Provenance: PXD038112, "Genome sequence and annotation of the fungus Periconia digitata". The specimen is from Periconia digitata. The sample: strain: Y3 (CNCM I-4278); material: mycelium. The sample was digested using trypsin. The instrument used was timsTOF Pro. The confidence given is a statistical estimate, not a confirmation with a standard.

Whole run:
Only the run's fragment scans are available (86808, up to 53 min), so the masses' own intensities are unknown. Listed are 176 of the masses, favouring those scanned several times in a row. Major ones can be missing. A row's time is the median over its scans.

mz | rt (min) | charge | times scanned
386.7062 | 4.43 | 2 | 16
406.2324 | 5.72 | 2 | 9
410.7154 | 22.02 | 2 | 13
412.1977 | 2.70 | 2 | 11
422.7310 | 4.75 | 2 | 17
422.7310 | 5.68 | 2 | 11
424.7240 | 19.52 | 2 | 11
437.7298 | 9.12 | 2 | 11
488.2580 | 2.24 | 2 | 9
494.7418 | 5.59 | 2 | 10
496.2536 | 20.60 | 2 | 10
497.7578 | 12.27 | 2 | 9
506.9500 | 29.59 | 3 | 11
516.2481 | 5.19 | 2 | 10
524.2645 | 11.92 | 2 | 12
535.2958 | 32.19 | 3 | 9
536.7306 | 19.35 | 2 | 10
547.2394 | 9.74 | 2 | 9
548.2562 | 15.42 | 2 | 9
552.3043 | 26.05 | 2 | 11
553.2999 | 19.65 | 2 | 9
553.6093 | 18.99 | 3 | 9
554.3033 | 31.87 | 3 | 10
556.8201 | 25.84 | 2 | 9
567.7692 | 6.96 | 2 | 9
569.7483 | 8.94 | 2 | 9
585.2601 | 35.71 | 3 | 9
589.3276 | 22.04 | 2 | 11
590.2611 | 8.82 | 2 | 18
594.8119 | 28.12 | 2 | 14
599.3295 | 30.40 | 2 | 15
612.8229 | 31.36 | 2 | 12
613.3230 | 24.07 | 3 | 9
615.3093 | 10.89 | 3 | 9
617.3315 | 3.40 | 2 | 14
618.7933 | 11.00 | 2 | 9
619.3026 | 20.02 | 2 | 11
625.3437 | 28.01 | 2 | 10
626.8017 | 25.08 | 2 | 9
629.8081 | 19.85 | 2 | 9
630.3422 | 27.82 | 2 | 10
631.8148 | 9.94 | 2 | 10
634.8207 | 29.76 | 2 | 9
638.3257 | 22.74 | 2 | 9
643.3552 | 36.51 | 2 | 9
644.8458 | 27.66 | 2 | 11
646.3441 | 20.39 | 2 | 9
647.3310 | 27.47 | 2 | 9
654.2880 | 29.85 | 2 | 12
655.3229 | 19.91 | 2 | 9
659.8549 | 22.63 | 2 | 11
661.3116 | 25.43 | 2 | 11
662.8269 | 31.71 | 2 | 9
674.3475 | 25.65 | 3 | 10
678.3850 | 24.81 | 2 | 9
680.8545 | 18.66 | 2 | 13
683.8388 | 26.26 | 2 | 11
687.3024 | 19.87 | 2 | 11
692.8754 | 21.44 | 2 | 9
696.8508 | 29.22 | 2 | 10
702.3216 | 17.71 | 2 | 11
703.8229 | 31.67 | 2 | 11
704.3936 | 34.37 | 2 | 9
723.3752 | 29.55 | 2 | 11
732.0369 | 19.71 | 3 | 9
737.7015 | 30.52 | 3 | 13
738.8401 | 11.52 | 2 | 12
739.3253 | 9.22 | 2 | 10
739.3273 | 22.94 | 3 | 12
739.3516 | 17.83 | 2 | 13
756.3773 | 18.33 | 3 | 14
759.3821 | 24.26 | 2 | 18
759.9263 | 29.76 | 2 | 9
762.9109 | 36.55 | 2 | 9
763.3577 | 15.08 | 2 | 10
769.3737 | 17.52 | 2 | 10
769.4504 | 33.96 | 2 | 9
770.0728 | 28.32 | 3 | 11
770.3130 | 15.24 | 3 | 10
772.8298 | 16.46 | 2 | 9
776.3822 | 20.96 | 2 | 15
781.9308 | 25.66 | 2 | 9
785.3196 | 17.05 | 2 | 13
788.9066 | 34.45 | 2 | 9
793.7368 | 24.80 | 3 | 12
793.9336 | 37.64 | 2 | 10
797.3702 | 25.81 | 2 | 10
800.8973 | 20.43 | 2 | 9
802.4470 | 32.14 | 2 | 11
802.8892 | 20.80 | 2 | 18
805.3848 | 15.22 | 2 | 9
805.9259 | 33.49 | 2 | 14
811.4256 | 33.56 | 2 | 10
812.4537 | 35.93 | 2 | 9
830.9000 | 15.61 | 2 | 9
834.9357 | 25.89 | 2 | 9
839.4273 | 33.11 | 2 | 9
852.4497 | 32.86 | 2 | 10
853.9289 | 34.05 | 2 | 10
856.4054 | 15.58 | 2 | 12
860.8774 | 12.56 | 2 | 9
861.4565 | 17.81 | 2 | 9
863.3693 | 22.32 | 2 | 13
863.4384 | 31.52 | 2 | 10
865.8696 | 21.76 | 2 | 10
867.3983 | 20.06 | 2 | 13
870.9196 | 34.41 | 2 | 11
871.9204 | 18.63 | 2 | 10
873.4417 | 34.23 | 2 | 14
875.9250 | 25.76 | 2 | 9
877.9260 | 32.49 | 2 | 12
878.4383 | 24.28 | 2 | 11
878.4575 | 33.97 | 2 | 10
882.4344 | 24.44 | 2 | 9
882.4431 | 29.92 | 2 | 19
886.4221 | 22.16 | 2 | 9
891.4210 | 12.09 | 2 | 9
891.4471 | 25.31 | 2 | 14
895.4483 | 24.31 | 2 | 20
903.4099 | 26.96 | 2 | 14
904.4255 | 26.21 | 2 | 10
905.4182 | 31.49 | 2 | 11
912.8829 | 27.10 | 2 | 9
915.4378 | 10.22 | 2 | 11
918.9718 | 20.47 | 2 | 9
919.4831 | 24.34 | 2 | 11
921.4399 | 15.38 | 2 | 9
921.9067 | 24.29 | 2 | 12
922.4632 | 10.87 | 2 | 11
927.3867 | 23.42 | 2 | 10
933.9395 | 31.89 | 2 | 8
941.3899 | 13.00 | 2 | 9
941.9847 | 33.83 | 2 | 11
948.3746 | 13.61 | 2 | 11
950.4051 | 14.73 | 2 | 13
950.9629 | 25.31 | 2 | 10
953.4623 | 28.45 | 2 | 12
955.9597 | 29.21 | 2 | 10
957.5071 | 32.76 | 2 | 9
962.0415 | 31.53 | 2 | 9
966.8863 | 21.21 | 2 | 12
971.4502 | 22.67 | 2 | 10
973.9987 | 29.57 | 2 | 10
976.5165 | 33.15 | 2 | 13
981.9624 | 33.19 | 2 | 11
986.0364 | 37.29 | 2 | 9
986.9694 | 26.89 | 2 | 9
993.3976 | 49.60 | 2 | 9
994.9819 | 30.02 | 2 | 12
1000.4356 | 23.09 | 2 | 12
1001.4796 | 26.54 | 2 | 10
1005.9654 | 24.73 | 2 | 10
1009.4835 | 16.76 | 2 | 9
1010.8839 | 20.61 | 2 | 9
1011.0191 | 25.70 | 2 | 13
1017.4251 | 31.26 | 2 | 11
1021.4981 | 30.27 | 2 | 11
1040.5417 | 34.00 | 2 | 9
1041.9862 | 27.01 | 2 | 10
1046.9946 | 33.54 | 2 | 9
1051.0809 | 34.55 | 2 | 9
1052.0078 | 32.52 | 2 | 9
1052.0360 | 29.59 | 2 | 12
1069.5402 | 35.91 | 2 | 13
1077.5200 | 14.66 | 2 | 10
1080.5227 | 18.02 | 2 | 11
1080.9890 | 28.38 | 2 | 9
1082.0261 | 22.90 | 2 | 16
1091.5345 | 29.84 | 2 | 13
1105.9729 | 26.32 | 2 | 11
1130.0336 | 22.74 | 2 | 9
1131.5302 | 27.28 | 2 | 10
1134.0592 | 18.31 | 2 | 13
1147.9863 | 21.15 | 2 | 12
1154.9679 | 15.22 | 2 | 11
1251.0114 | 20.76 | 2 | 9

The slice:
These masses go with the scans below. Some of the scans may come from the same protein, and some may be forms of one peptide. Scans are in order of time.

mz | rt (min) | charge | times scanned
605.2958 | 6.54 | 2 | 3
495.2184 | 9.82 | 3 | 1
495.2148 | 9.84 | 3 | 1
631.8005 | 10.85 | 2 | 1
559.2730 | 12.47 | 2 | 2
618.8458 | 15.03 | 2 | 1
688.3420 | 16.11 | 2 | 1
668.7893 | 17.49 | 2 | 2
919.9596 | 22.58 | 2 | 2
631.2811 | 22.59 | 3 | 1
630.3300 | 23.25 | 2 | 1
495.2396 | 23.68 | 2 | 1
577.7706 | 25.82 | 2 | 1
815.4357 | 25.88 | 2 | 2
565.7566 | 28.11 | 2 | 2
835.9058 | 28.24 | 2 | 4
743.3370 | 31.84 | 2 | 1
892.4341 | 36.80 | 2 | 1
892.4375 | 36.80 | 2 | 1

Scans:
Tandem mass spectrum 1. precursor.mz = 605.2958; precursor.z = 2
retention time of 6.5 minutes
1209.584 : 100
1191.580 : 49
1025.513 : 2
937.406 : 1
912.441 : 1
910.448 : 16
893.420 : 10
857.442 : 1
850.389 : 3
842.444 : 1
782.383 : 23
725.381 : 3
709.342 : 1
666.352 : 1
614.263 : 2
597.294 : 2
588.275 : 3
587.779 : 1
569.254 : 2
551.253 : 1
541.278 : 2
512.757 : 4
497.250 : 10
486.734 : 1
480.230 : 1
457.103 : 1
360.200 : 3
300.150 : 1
Leading candidate: EGLQGEVHQGR (almost certain, 99%)
Protein: RRM domain-containing protein (PDIGIT_LOCUS9093, A0A9W4XL55)
Matched peaks: 300.150: b3; 360.200: y3; 480.230: y4-NH3; 497.250: y4; 614.263: b6; 725.381: y6; 782.383: y7; 850.389: b8; 893.420: y8-NH3; 910.448: y8; 1209.584: precursor

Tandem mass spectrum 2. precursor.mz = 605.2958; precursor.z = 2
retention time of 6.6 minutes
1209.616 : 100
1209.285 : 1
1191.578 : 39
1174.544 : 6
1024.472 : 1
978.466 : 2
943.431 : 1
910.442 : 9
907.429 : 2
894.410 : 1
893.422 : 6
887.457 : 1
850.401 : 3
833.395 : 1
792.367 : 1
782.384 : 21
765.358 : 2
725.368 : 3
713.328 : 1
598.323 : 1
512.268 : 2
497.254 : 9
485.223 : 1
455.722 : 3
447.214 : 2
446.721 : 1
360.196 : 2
Same precursor as scan 1 and at about the same time. Recurring here: scan 1's b8, y3, y4, y6, y7 and y8.
Leading candidate: EGLQGEVHQGR (almost certain, 99%)
Protein: RRM domain-containing protein (PDIGIT_LOCUS9093, A0A9W4XL55)
Matched peaks: 360.196: y3; 446.721: y8-H2O²⁺; 447.214: y8-NH3²⁺; 455.722: y8²⁺; 485.223: b5; 497.254: y4; 512.268: y9²⁺; 725.368: y6; 765.358: y7-NH3; 782.384: y7; 850.401: b8; 893.422: y8-NH3; 910.442: y8; 978.466: b9

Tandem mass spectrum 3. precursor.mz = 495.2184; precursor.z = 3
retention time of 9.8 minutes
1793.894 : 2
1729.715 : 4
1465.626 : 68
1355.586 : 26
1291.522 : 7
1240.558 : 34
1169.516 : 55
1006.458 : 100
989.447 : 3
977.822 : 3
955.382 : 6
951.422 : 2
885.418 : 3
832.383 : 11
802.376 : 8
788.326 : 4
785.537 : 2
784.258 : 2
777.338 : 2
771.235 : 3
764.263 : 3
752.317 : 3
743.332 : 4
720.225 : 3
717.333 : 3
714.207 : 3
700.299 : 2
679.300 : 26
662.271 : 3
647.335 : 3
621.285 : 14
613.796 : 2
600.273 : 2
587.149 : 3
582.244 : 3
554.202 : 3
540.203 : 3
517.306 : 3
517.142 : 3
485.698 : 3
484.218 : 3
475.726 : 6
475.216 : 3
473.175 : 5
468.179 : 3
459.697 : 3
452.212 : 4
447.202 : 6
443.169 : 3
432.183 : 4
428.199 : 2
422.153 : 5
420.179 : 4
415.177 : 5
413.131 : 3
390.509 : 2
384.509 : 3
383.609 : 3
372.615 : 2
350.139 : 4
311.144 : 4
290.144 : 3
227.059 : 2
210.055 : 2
Leading candidate: QDAYGGGRPYEDR (almost certain, 99%)
Protein: RRM domain-containing protein (PDIGIT_LOCUS9093, A0A9W4XL55)
Matched peaks: 290.144: y2; 390.509: y10³⁺; 475.216: y8²⁺; 582.244: y4; 662.271: y5-NH3; 679.300: y5; 788.326: b8-NH3; 989.447: y9-NH3; 1006.458: y9; 1169.516: y10; 1240.558: y11; 1291.522: b12-H2O; 1355.586: y12

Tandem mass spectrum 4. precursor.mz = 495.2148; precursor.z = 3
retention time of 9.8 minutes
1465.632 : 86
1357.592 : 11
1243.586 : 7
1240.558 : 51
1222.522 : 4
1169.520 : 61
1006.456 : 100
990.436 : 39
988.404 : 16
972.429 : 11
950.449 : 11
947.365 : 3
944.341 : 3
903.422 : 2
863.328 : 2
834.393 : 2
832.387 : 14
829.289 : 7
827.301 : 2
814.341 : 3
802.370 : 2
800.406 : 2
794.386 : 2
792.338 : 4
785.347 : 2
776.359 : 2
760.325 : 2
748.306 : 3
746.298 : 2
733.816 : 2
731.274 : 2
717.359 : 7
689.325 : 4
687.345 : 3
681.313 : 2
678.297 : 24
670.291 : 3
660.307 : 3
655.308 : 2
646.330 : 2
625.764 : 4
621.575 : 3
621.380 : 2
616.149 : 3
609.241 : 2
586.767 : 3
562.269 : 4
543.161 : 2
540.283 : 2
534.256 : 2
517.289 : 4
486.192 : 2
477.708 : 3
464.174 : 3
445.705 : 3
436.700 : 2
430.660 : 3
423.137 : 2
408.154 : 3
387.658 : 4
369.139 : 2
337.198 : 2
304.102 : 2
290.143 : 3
Same precursor as scan 3 and at about the same time. Shared peaks include scan 3's y2, y9, y10 and y11.
Leading candidate: QDAYGGGRPYEDR (about even, 50%)
Protein: RRM domain-containing protein (PDIGIT_LOCUS9093, A0A9W4XL55), if the peptide is right
Matched peaks: 290.143: y2; 678.297: y12²⁺; 1006.456: y9; 1169.520: y10; 1240.558: y11

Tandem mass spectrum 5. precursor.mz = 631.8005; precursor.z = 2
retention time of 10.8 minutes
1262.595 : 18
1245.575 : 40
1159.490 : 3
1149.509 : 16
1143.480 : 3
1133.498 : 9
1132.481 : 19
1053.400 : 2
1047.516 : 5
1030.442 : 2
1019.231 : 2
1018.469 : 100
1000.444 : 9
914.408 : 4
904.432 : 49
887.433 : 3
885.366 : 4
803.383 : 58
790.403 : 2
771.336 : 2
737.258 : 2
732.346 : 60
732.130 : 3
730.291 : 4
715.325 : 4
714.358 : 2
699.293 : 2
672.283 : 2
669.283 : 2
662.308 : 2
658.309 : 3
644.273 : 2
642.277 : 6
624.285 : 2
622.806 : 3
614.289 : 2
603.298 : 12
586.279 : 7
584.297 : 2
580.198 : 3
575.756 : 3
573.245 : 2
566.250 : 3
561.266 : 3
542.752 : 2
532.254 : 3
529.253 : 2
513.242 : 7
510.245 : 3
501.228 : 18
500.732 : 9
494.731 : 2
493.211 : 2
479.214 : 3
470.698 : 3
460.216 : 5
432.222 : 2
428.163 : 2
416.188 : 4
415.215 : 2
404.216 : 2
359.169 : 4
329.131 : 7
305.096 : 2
Leading candidate: LMNTAEQADAAK (almost certain, 99%)
Protein: RRM domain-containing protein (PDIGIT_LOCUS9093, A0A9W4XL55)
Matched peaks: 359.169: b3; 404.216: y4; 432.222: a4; 460.216: b4; 500.732: y10-H2O²⁺; 501.228: y10-NH3²⁺; 513.242: b5-H2O; 566.250: y11-H2O²⁺; 586.279: y6-NH3; 603.298: y6; 622.806: precursor-H2O²⁺; 642.277: b6-H2O; 715.325: y7-NH3; 732.346: y7; 771.336: b7-NH3; 803.383: y8; 904.432: y9; 1000.444: y10-H2O; 1018.469: y10; 1132.481: y11-NH3; 1149.509: y11; 1262.595: precursor

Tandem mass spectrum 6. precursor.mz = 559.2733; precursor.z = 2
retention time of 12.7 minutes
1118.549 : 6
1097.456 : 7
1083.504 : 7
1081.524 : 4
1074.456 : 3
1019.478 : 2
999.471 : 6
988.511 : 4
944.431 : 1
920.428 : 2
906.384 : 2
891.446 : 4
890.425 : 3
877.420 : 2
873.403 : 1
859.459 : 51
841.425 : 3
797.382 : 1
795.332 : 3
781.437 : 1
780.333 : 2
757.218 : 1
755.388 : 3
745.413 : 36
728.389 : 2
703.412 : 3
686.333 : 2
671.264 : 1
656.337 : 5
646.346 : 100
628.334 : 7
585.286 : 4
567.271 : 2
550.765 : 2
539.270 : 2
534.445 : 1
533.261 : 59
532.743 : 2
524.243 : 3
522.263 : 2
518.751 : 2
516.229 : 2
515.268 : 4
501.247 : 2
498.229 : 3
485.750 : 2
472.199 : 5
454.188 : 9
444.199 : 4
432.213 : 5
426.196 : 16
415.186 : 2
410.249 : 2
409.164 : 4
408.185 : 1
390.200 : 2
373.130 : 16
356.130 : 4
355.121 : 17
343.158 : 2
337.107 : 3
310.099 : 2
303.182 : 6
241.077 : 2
Leading candidate: EENVLTEQR (almost certain, 99%)
Protein: Uncharacterized protein (PDIGIT_LOCUS13610, A0A9W4URC3)
Matched peaks: 241.077: b2-H2O; 303.182: y2; 343.158: int ENV; 355.121: b3-H2O; 373.130: b3; 415.186: y3-NH3; 432.213: y3; 454.188: b4-H2O; 472.199: b4; 485.750: y8-H2O²⁺; 516.229: y4-NH3; 533.261: y4; 550.765: precursor-NH3²⁺; 567.271: b5-H2O; 585.286: b5; 628.334: y5-H2O; 646.346: y5; 686.333: b6; 728.389: y6-NH3; 745.413: y6; 797.382: b7-H2O; 859.459: y7; 988.511: y8

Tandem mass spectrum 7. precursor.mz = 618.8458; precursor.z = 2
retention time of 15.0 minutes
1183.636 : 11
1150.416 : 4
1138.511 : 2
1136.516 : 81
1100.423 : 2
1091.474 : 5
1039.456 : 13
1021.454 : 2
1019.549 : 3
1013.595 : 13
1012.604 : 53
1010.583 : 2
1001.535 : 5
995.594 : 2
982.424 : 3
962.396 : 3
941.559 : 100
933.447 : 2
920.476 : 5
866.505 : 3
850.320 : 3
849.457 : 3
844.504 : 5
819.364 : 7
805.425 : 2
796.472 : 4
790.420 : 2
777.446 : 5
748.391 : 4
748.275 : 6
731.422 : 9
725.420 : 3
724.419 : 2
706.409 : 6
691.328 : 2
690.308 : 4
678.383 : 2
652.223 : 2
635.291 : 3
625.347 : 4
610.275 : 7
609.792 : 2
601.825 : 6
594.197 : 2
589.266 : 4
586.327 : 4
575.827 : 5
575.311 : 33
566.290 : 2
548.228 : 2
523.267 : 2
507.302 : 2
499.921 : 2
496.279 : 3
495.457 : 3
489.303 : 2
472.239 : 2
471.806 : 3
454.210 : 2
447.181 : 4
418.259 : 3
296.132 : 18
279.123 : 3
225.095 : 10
Leading candidate: SHAPLIEATVAK (highly likely, 90%)
Matched peaks: 225.095: b2; 296.132: b3; 418.259: y4; 489.303: y5; 625.347: int PLIEAT; 731.422: y7; 748.391: b7; 844.504: y8; 920.476: b9; 941.559: y9; 1001.535: b10-H2O; 1012.604: y10; 1019.549: b10

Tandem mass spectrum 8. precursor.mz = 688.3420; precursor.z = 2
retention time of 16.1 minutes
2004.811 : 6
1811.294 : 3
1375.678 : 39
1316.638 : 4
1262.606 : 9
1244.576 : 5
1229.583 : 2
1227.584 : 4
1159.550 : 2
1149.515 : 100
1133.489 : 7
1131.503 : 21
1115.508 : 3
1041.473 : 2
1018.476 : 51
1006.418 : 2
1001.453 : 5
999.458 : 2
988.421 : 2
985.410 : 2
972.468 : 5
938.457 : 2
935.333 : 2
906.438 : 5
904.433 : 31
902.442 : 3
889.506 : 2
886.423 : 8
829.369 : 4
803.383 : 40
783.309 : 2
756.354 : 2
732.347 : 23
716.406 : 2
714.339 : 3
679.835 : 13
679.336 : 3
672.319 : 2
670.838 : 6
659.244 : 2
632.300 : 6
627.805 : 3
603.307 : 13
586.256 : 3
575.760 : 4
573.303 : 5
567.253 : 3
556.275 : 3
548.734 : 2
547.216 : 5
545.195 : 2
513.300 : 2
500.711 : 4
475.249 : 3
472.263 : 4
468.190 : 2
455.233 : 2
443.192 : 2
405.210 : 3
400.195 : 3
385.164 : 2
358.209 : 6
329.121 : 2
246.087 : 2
Against scan 5, this peptide measures about 113.08 Da heavier. The peaks in common include scan 5's y6, y7, y8, y9, y10 and y11. Moved by the same mass: that scan's b3 to 472.263 (b4 here), b4 to 573.303 (b5 here).
Leading candidate: ILMNTAEQADAAK (almost certain, 99%)
Protein: RRM domain-containing protein (PDIGIT_LOCUS9093, A0A9W4XL55)
Matched peaks: 358.209: b3; 455.233: b4-NH3; 472.263: b4; 475.249: y5; 556.275: b5-NH3; 573.303: b5; 603.307: y6; 679.336: precursor-H2O²⁺; 679.835: precursor-NH3²⁺; 714.339: y7-H2O; 732.347: y7; 756.354: b7-NH3; 803.383: y8; 886.423: y9-H2O; 904.433: y9; 972.468: b9; 1001.453: y10-NH3; 1018.476: y10; 1131.503: y11-H2O; 1149.515: y11; 1229.583: b12; 1244.576: y12-H2O; 1262.606: y12; 1375.678: precursor

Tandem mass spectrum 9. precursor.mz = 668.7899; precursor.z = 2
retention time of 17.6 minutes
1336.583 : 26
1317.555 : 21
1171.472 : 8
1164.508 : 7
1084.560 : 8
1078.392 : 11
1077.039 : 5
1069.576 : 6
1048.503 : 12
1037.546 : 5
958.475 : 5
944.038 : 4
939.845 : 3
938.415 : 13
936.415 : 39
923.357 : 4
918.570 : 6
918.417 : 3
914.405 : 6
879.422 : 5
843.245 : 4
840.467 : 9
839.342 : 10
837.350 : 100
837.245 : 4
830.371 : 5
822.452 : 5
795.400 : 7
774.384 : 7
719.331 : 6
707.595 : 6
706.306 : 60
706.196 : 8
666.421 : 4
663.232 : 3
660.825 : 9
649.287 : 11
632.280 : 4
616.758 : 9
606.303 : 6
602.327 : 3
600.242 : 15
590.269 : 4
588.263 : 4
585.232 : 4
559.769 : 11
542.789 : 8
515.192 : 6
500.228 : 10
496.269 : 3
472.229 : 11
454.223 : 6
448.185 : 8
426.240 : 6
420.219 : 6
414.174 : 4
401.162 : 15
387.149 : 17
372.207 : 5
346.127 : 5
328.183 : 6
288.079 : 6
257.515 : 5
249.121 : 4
Leading candidate: DGDLVMGDNSSAR (almost certain, 99%)
Protein: TAP-C domain-containing protein (PDIGIT_LOCUS2245, A0A9W4U3F3)
Matched peaks: 288.079: b3; 328.183: int DLV; 401.162: b4; 420.219: y4; 500.228: b5; 649.287: y6; 706.306: y7; 837.350: y8; 918.417: y9-H2O; 936.415: y9; 1164.508: y11

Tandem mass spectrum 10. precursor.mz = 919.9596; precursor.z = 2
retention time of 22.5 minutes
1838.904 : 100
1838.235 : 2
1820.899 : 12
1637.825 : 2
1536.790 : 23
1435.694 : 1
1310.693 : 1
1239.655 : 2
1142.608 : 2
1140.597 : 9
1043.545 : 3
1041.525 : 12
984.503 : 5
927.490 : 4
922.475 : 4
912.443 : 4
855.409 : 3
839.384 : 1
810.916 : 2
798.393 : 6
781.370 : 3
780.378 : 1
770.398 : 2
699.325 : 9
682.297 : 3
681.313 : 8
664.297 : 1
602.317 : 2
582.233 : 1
Leading candidate: SNTPEAVVGGPLDQQAQK (almost certain, 99%)
Protein: Uncharacterized protein (PDIGIT_LOCUS13610, A0A9W4URC3)
Matched peaks: 602.317: y5; 681.313: b7-H2O; 682.297: b7-NH3; 699.325: b7; 770.398: a8; 780.378: b8-H2O; 781.370: b8-NH3; 798.393: b8; 810.916: y16-NH3²⁺; 855.409: b9; 912.443: b10; 927.490: y8; 984.503: y9; 1041.525: y10; 1140.597: y11; 1239.655: y12; 1310.693: y13; 1536.790: y15; 1637.825: y16; 1838.904: precursor

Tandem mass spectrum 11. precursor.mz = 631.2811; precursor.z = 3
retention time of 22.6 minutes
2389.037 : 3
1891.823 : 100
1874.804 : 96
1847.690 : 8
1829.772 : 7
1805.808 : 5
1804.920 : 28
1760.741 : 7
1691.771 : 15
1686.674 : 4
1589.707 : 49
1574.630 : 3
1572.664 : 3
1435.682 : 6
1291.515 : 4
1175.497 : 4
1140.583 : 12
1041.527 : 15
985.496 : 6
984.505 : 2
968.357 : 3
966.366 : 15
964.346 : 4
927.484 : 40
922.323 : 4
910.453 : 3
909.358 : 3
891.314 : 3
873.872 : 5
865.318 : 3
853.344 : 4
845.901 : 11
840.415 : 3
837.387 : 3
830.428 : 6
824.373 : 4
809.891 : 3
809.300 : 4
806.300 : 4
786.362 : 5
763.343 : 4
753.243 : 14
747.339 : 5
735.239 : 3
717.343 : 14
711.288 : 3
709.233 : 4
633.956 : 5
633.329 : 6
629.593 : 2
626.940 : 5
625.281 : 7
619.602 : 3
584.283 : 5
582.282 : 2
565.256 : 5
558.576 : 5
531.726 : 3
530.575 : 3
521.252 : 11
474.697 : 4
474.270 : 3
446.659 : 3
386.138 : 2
Leading candidate: SNTPEAVVGGPLDQQAQK plus an iron(III) ion in place of three protons (+52.911 Da), site not determined (about even, 40%)
Protein: Uncharacterized protein (PDIGIT_LOCUS13610, A0A9W4URC3), if the peptide is right
Matched peaks: 474.270: y4; 530.575: y15³⁺; 582.282: int PLDQQ; 625.281: precursor-H2O³⁺; 717.343: y6; 786.362: y15-H2O²⁺; 830.428: y7; 837.387: y16-NH3²⁺; 891.314: b9-NH3; 910.453: y8-NH3; 927.484: y8; 984.505: y9; 1041.527: y10; 1140.583: y11; 1175.497: b12; 1572.664: y15-NH3; 1589.707: y15; 1891.823: precursor

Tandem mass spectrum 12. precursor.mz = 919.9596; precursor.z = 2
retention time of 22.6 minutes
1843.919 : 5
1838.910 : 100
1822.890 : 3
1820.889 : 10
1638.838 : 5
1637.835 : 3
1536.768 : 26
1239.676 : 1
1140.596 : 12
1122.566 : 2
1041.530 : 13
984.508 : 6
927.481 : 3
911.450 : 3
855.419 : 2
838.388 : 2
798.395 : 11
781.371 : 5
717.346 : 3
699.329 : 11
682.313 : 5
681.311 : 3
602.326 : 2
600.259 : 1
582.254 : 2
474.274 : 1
The same precursor as scan 10 and at about the same time. The peaks in common include that scan's b9, y5, y8, y9, y10, y11, y12 and y16.
Leading candidate: SNTPEAVVGGPLDQQAQK (almost certain, 99%)
Protein: Uncharacterized protein (PDIGIT_LOCUS13610, A0A9W4URC3)
Matched peaks: 474.274: y4; 582.254: b6-H2O; 600.259: b6; 602.326: y5; 681.311: b7-H2O; 682.313: b7-NH3; 699.329: b7; 717.346: y6; 781.371: b8-NH3; 798.395: b8; 838.388: b9-NH3; 855.419: b9; 911.450: precursor-NH3²⁺; 927.481: y8; 984.508: y9; 1041.530: y10; 1122.566: b12; 1140.596: y11; 1239.676: y12; 1637.835: y16; 1638.838: y16 13C; 1838.910: precursor

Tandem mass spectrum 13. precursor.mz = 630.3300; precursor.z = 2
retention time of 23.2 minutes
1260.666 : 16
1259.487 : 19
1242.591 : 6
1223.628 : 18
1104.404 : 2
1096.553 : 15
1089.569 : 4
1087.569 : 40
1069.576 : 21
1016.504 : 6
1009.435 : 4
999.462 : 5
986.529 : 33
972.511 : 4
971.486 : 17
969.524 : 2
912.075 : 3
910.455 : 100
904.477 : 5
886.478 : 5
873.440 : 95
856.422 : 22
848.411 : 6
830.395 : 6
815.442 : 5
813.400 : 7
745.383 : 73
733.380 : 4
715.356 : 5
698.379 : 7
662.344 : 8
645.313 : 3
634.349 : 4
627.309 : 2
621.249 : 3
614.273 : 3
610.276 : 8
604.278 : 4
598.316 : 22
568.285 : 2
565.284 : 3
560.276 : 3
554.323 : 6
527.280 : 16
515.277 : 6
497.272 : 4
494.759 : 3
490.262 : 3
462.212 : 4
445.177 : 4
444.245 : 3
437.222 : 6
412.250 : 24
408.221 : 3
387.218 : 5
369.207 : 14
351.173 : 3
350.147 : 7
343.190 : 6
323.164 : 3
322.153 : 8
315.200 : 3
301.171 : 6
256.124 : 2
Leading candidate: ATTLQFADPAPK (almost certain, 99%)
Protein: Uncharacterized protein (PDIGIT_LOCUS13610, A0A9W4URC3)
Matched peaks: 256.124: b3-H2O; 315.200: y3; 369.207: b4-H2O; 387.218: b4; 412.250: y4; 437.222: y8²⁺; 444.245: int TTLQ; 490.262: int TLQF; 497.272: b5-H2O; 515.277: b5; 527.280: y5; 598.316: y6; 634.349: a6; 645.313: b6-NH3; 662.344: b6; 733.380: b7; 745.383: y7; 830.395: b8-H2O; 848.411: b8; 856.422: y8-NH3; 873.440: y8; 986.529: y9; 999.462: b10-NH3; 1016.504: b10; 1069.576: y10-H2O; 1087.569: y10

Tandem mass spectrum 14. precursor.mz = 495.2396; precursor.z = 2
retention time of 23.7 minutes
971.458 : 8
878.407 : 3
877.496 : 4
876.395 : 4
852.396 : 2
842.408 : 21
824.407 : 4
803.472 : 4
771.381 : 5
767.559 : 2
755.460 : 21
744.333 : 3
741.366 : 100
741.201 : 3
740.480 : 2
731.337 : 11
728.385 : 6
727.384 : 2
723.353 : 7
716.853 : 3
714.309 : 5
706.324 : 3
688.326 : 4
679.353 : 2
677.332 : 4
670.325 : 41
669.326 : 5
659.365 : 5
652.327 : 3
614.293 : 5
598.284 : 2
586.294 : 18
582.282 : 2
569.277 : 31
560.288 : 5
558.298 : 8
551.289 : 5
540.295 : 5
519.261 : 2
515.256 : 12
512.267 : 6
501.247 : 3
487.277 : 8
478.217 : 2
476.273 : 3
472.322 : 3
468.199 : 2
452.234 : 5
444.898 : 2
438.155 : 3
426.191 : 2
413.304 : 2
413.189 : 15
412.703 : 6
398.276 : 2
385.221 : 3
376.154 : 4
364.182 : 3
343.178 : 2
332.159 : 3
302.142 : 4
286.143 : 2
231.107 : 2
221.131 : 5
Leading candidate: FTATGVWAH (almost certain, 99%)
Protein: Uncharacterized protein (PDIGIT_LOCUS13610, A0A9W4URC3)
Matched peaks: 231.107: b2-H2O; 412.703: y8-H2O²⁺; 413.189: y3; 569.277: y5; 670.325: y6; 723.353: y7-H2O; 741.366: y7; 824.407: y8-H2O; 842.408: y8

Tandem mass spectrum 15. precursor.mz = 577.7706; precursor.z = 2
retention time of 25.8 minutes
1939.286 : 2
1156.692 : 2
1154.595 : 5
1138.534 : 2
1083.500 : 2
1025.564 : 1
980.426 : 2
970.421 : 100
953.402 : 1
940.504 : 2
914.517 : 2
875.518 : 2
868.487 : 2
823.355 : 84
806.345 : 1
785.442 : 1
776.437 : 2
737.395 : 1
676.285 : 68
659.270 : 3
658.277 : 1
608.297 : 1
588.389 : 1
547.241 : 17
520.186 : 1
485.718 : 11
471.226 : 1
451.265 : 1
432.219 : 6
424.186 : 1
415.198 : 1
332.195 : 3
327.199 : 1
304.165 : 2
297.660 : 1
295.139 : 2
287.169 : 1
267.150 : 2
Leading candidate: AIFFEDQER (almost certain, 99%)
Protein: Uncharacterized protein (PDIGIT_LOCUS13610, A0A9W4URC3)
Matched peaks: 304.165: y2; 332.195: b3; 415.198: y3-NH3; 424.186: int FFE; 432.219: y3; 485.718: y7²⁺; 547.241: y4; 608.297: b5; 658.277: y5-H2O; 659.270: y5-NH3; 676.285: y5; 806.345: y6-NH3; 823.355: y6; 953.402: y7-NH3; 970.421: y7; 980.426: b8; 1083.500: y8

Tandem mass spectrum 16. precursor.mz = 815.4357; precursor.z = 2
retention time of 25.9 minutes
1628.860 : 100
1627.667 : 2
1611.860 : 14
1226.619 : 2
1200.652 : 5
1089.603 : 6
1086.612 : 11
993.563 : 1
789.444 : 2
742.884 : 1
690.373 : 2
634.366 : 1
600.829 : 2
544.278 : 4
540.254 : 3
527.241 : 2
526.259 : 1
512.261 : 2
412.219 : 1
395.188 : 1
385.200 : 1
Leading candidate: QSTINPSLVSATAAAAK (highly likely, 90%)
Protein: SMP-LTD domain-containing protein (PDIGIT_LOCUS10850, A0A9W4UKN6)
Matched peaks: 412.219: b4-H2O; 526.259: b5-H2O; 527.241: b5-NH3; 600.829: y13²⁺; 690.373: y8; 789.444: y9; 1086.612: y12; 1200.652: y13

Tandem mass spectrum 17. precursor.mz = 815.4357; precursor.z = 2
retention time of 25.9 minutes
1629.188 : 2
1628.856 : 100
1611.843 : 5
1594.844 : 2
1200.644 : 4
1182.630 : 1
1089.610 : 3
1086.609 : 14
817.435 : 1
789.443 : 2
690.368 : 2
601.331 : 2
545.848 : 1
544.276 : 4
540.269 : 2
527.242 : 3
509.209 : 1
The same precursor as scan 16 and at about the same time. Shared peaks include scan 16's y8, y9, y12 and y13.
Leading candidate: QSTINPSLVSATAAAAK (highly likely, 90%)
Protein: SMP-LTD domain-containing protein (PDIGIT_LOCUS10850, A0A9W4UKN6)
Matched peaks: 527.242: b5-NH3; 544.276: b5; 690.368: y8; 789.443: y9; 1086.609: y12; 1182.630: y13-H2O; 1200.644: y13

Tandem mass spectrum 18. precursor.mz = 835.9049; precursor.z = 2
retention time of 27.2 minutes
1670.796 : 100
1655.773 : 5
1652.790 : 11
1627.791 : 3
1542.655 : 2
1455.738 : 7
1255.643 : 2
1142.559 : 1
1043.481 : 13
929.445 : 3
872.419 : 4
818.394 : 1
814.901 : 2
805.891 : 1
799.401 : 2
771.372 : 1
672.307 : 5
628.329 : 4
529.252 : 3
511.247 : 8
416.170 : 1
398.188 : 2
Leading candidate: unassigned

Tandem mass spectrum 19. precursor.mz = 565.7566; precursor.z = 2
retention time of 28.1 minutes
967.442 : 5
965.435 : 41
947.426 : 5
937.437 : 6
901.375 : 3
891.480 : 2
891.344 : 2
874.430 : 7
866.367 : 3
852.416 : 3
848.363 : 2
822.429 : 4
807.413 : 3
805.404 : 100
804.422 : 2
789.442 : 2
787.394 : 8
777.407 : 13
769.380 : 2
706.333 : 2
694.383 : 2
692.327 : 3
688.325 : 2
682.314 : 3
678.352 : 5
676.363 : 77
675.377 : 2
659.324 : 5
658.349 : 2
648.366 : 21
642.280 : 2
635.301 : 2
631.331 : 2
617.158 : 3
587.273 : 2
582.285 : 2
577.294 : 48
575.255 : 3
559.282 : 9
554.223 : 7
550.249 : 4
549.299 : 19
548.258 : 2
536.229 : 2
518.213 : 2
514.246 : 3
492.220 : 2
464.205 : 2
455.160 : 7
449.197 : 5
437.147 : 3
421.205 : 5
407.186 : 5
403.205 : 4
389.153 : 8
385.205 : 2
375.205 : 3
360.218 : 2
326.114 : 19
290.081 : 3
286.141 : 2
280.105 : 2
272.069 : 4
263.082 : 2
Leading candidate: no confident match

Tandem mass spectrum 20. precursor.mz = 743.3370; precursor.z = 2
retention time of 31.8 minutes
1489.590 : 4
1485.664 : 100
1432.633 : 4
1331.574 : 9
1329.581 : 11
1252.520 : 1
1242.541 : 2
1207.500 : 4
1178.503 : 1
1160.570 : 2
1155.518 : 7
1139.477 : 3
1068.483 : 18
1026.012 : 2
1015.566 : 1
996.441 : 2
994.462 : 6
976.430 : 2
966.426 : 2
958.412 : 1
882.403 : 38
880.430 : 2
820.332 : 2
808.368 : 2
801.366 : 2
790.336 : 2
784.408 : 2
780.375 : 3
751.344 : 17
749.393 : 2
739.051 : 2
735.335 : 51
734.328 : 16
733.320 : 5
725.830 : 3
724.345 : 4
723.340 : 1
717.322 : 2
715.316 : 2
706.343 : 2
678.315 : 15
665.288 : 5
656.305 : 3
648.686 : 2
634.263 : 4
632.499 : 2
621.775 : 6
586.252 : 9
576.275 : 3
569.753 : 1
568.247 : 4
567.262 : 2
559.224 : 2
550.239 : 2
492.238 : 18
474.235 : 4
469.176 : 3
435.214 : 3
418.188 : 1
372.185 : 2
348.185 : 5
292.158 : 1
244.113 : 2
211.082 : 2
Leading candidate: GVSSSWFGWGSGGSK (almost certain, 99%)
Protein: Uncharacterized protein (PDIGIT_LOCUS13610, A0A9W4URC3)
Matched peaks: 348.185: y4; 418.188: b5; 435.214: y5; 474.235: y6-H2O; 492.238: y6; 569.753: y11-NH3²⁺; 586.252: b6-H2O; 621.775: y12²⁺; 665.288: y13²⁺; 678.315: y7; 717.322: y8-H2O; 723.340: a7; 733.320: b7-H2O; 734.328: precursor-H2O²⁺; 735.335: y8; 751.344: b7; 790.336: b8-H2O; 808.368: b8; 882.403: y9; 976.430: b9-H2O; 1068.483: y10; 1155.518: y11; 1242.541: y12; 1252.520: b13; 1329.581: y13; 1485.664: precursor

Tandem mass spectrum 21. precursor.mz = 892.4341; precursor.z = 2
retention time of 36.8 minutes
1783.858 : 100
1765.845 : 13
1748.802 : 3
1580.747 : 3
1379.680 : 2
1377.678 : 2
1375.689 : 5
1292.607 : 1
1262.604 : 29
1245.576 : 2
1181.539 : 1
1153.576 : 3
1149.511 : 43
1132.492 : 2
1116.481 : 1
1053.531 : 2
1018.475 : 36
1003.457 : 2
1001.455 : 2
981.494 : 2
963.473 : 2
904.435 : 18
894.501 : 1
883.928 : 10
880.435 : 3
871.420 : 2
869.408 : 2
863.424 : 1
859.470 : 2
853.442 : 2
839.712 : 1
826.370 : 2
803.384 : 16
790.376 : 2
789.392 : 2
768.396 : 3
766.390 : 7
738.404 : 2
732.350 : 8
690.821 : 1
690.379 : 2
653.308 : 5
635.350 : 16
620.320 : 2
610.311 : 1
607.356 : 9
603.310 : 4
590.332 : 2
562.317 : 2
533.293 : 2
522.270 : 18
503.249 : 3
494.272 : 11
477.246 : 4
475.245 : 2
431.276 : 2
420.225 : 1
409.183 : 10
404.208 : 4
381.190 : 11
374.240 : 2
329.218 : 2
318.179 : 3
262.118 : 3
Compared with scan 8, this peptide measures about 408.18 Da heavier. Recurring here: that scan's y5, y6, y7, y8, y9, y10, y11 and y12. Shifted by that mass: that scan's b3 to 766.390 (b7 here), b4 to 880.435 (b8 here), b5 to 981.494 (b9 here).
Leading candidate: GFGFILMNTAEQADAAK (almost certain, 99%)
Protein: RRM domain-containing protein (PDIGIT_LOCUS9093, A0A9W4XL55)
Matched peaks: 262.118: b3; 318.179: int GFI; 374.240: int FIL; 381.190: a4; 404.208: y4; 409.183: b4; 475.245: y5; 494.272: a5; 522.270: b5; 603.310: y6; 607.356: a6; 635.350: b6; 732.350: y7; 766.390: b7; 803.384: y8; 863.424: b8-NH3; 880.435: b8; 883.928: precursor-NH3²⁺; 904.435: y9; 963.473: b9-H2O; 981.494: b9; 1001.455: y10-NH3; 1018.475: y10; 1132.492: y11-NH3; 1149.511: y11; 1245.576: y12-NH3; 1262.604: y12; 1292.607: b12-NH3; 1375.689: y13; 1783.858: precursor

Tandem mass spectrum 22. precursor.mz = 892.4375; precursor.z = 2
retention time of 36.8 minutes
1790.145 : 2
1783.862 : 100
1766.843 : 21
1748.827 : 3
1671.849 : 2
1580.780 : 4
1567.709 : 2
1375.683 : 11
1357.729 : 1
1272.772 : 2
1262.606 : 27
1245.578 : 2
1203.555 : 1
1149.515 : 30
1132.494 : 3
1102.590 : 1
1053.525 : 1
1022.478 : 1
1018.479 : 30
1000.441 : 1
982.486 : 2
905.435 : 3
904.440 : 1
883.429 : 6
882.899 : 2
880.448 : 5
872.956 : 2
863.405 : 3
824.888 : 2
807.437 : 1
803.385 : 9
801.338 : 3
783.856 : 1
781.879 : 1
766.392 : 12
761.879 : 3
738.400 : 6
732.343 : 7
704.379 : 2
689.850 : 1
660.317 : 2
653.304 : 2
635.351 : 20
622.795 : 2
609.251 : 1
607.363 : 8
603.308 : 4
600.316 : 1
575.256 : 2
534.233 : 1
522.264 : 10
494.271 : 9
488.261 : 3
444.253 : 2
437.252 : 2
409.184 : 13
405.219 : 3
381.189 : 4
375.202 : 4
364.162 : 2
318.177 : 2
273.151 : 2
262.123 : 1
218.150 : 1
Same precursor as scan 21 and at about the same time. Shared peaks include scan 21's y6, y7, y8, y9, y10, y11, y12 and y13.
Leading candidate: GFGFILMNTAEQADAAK (almost certain, 99%)
Protein: RRM domain-containing protein (PDIGIT_LOCUS9093, A0A9W4XL55)
Matched peaks: 218.150: y2; 262.123: b3; 381.189: a4; 409.184: b4; 494.271: a5; 522.264: b5; 575.256: y11²⁺; 603.308: y6; 622.795: y12-H2O²⁺; 635.351: b6; 732.343: y7; 738.400: a7; 761.879: y14²⁺; 766.392: b7; 781.879: y15-NH3²⁺; 803.385: y8; 863.405: b8-NH3; 880.448: b8; 883.429: precursor-H2O²⁺; 904.440: y9; 1018.479: y10; 1132.494: y11-NH3; 1149.515: y11; 1245.578: y12-NH3; 1262.606: y12; 1375.683: y13; 1783.862: precursor

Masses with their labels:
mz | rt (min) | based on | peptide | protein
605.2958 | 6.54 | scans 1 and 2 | EGLQGEVHQGR | RRM domain-containing protein (A0A9W4XL55)
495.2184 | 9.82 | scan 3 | QDAYGGGRPYEDR | RRM domain-containing protein (A0A9W4XL55)
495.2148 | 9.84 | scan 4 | QDAYGGGRPYEDR (uncertain) | RRM domain-containing protein (A0A9W4XL55), if the peptide is right
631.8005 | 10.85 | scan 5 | LMNTAEQADAAK | RRM domain-containing protein (A0A9W4XL55)
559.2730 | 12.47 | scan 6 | EENVLTEQR | Uncharacterized protein (A0A9W4URC3)
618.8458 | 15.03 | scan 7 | SHAPLIEATVAK | -
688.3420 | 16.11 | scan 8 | ILMNTAEQADAAK | RRM domain-containing protein (A0A9W4XL55)
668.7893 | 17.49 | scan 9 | DGDLVMGDNSSAR | TAP-C domain-containing protein (A0A9W4U3F3)
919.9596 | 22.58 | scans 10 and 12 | SNTPEAVVGGPLDQQAQK | Uncharacterized protein (A0A9W4URC3)
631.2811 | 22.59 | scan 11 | SNTPEAVVGGPLDQQAQK and an iron(III) ion in place of three protons (+52.911 Da), position not fixed by the fragments (only a guess) | Uncharacterized protein (A0A9W4URC3), if the peptide is right
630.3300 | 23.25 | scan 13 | ATTLQFADPAPK | Uncharacterized protein (A0A9W4URC3)
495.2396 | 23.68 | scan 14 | FTATGVWAH | Uncharacterized protein (A0A9W4URC3)
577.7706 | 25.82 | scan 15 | AIFFEDQER | Uncharacterized protein (A0A9W4URC3)
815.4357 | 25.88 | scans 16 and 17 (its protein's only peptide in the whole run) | QSTINPSLVSATAAAAK | SMP-LTD domain-containing protein (A0A9W4UKN6) (rests on one peptide)
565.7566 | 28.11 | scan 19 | unlabelled | -
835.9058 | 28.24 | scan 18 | unlabelled | -
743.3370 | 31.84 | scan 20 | GVSSSWFGWGSGGSK | Uncharacterized protein (A0A9W4URC3)
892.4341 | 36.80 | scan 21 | GFGFILMNTAEQADAAK | RRM domain-containing protein (A0A9W4XL55)
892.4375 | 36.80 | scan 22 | GFGFILMNTAEQADAAK | RRM domain-containing protein (A0A9W4XL55)

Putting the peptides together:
- Scans 1, 2, 3, 5, 8, 21 and 22: 5 peptides of RRM domain-containing protein (PDIGIT_LOCUS9093, A0A9W4XL55). These scans cover residues 136-163 and 299-311 of its 321 residues. Scan 4 may belong here too.
- Scans 6, 10, 12, 13, 14, 15 and 20: 6 peptides of Uncharacterized protein (PDIGIT_LOCUS13610, A0A9W4URC3). These scans cover residues 47-55, 62-73, 148-156, 215-223, 253-270 and 281-295 of its 297 residues. Scan 11 may belong here too.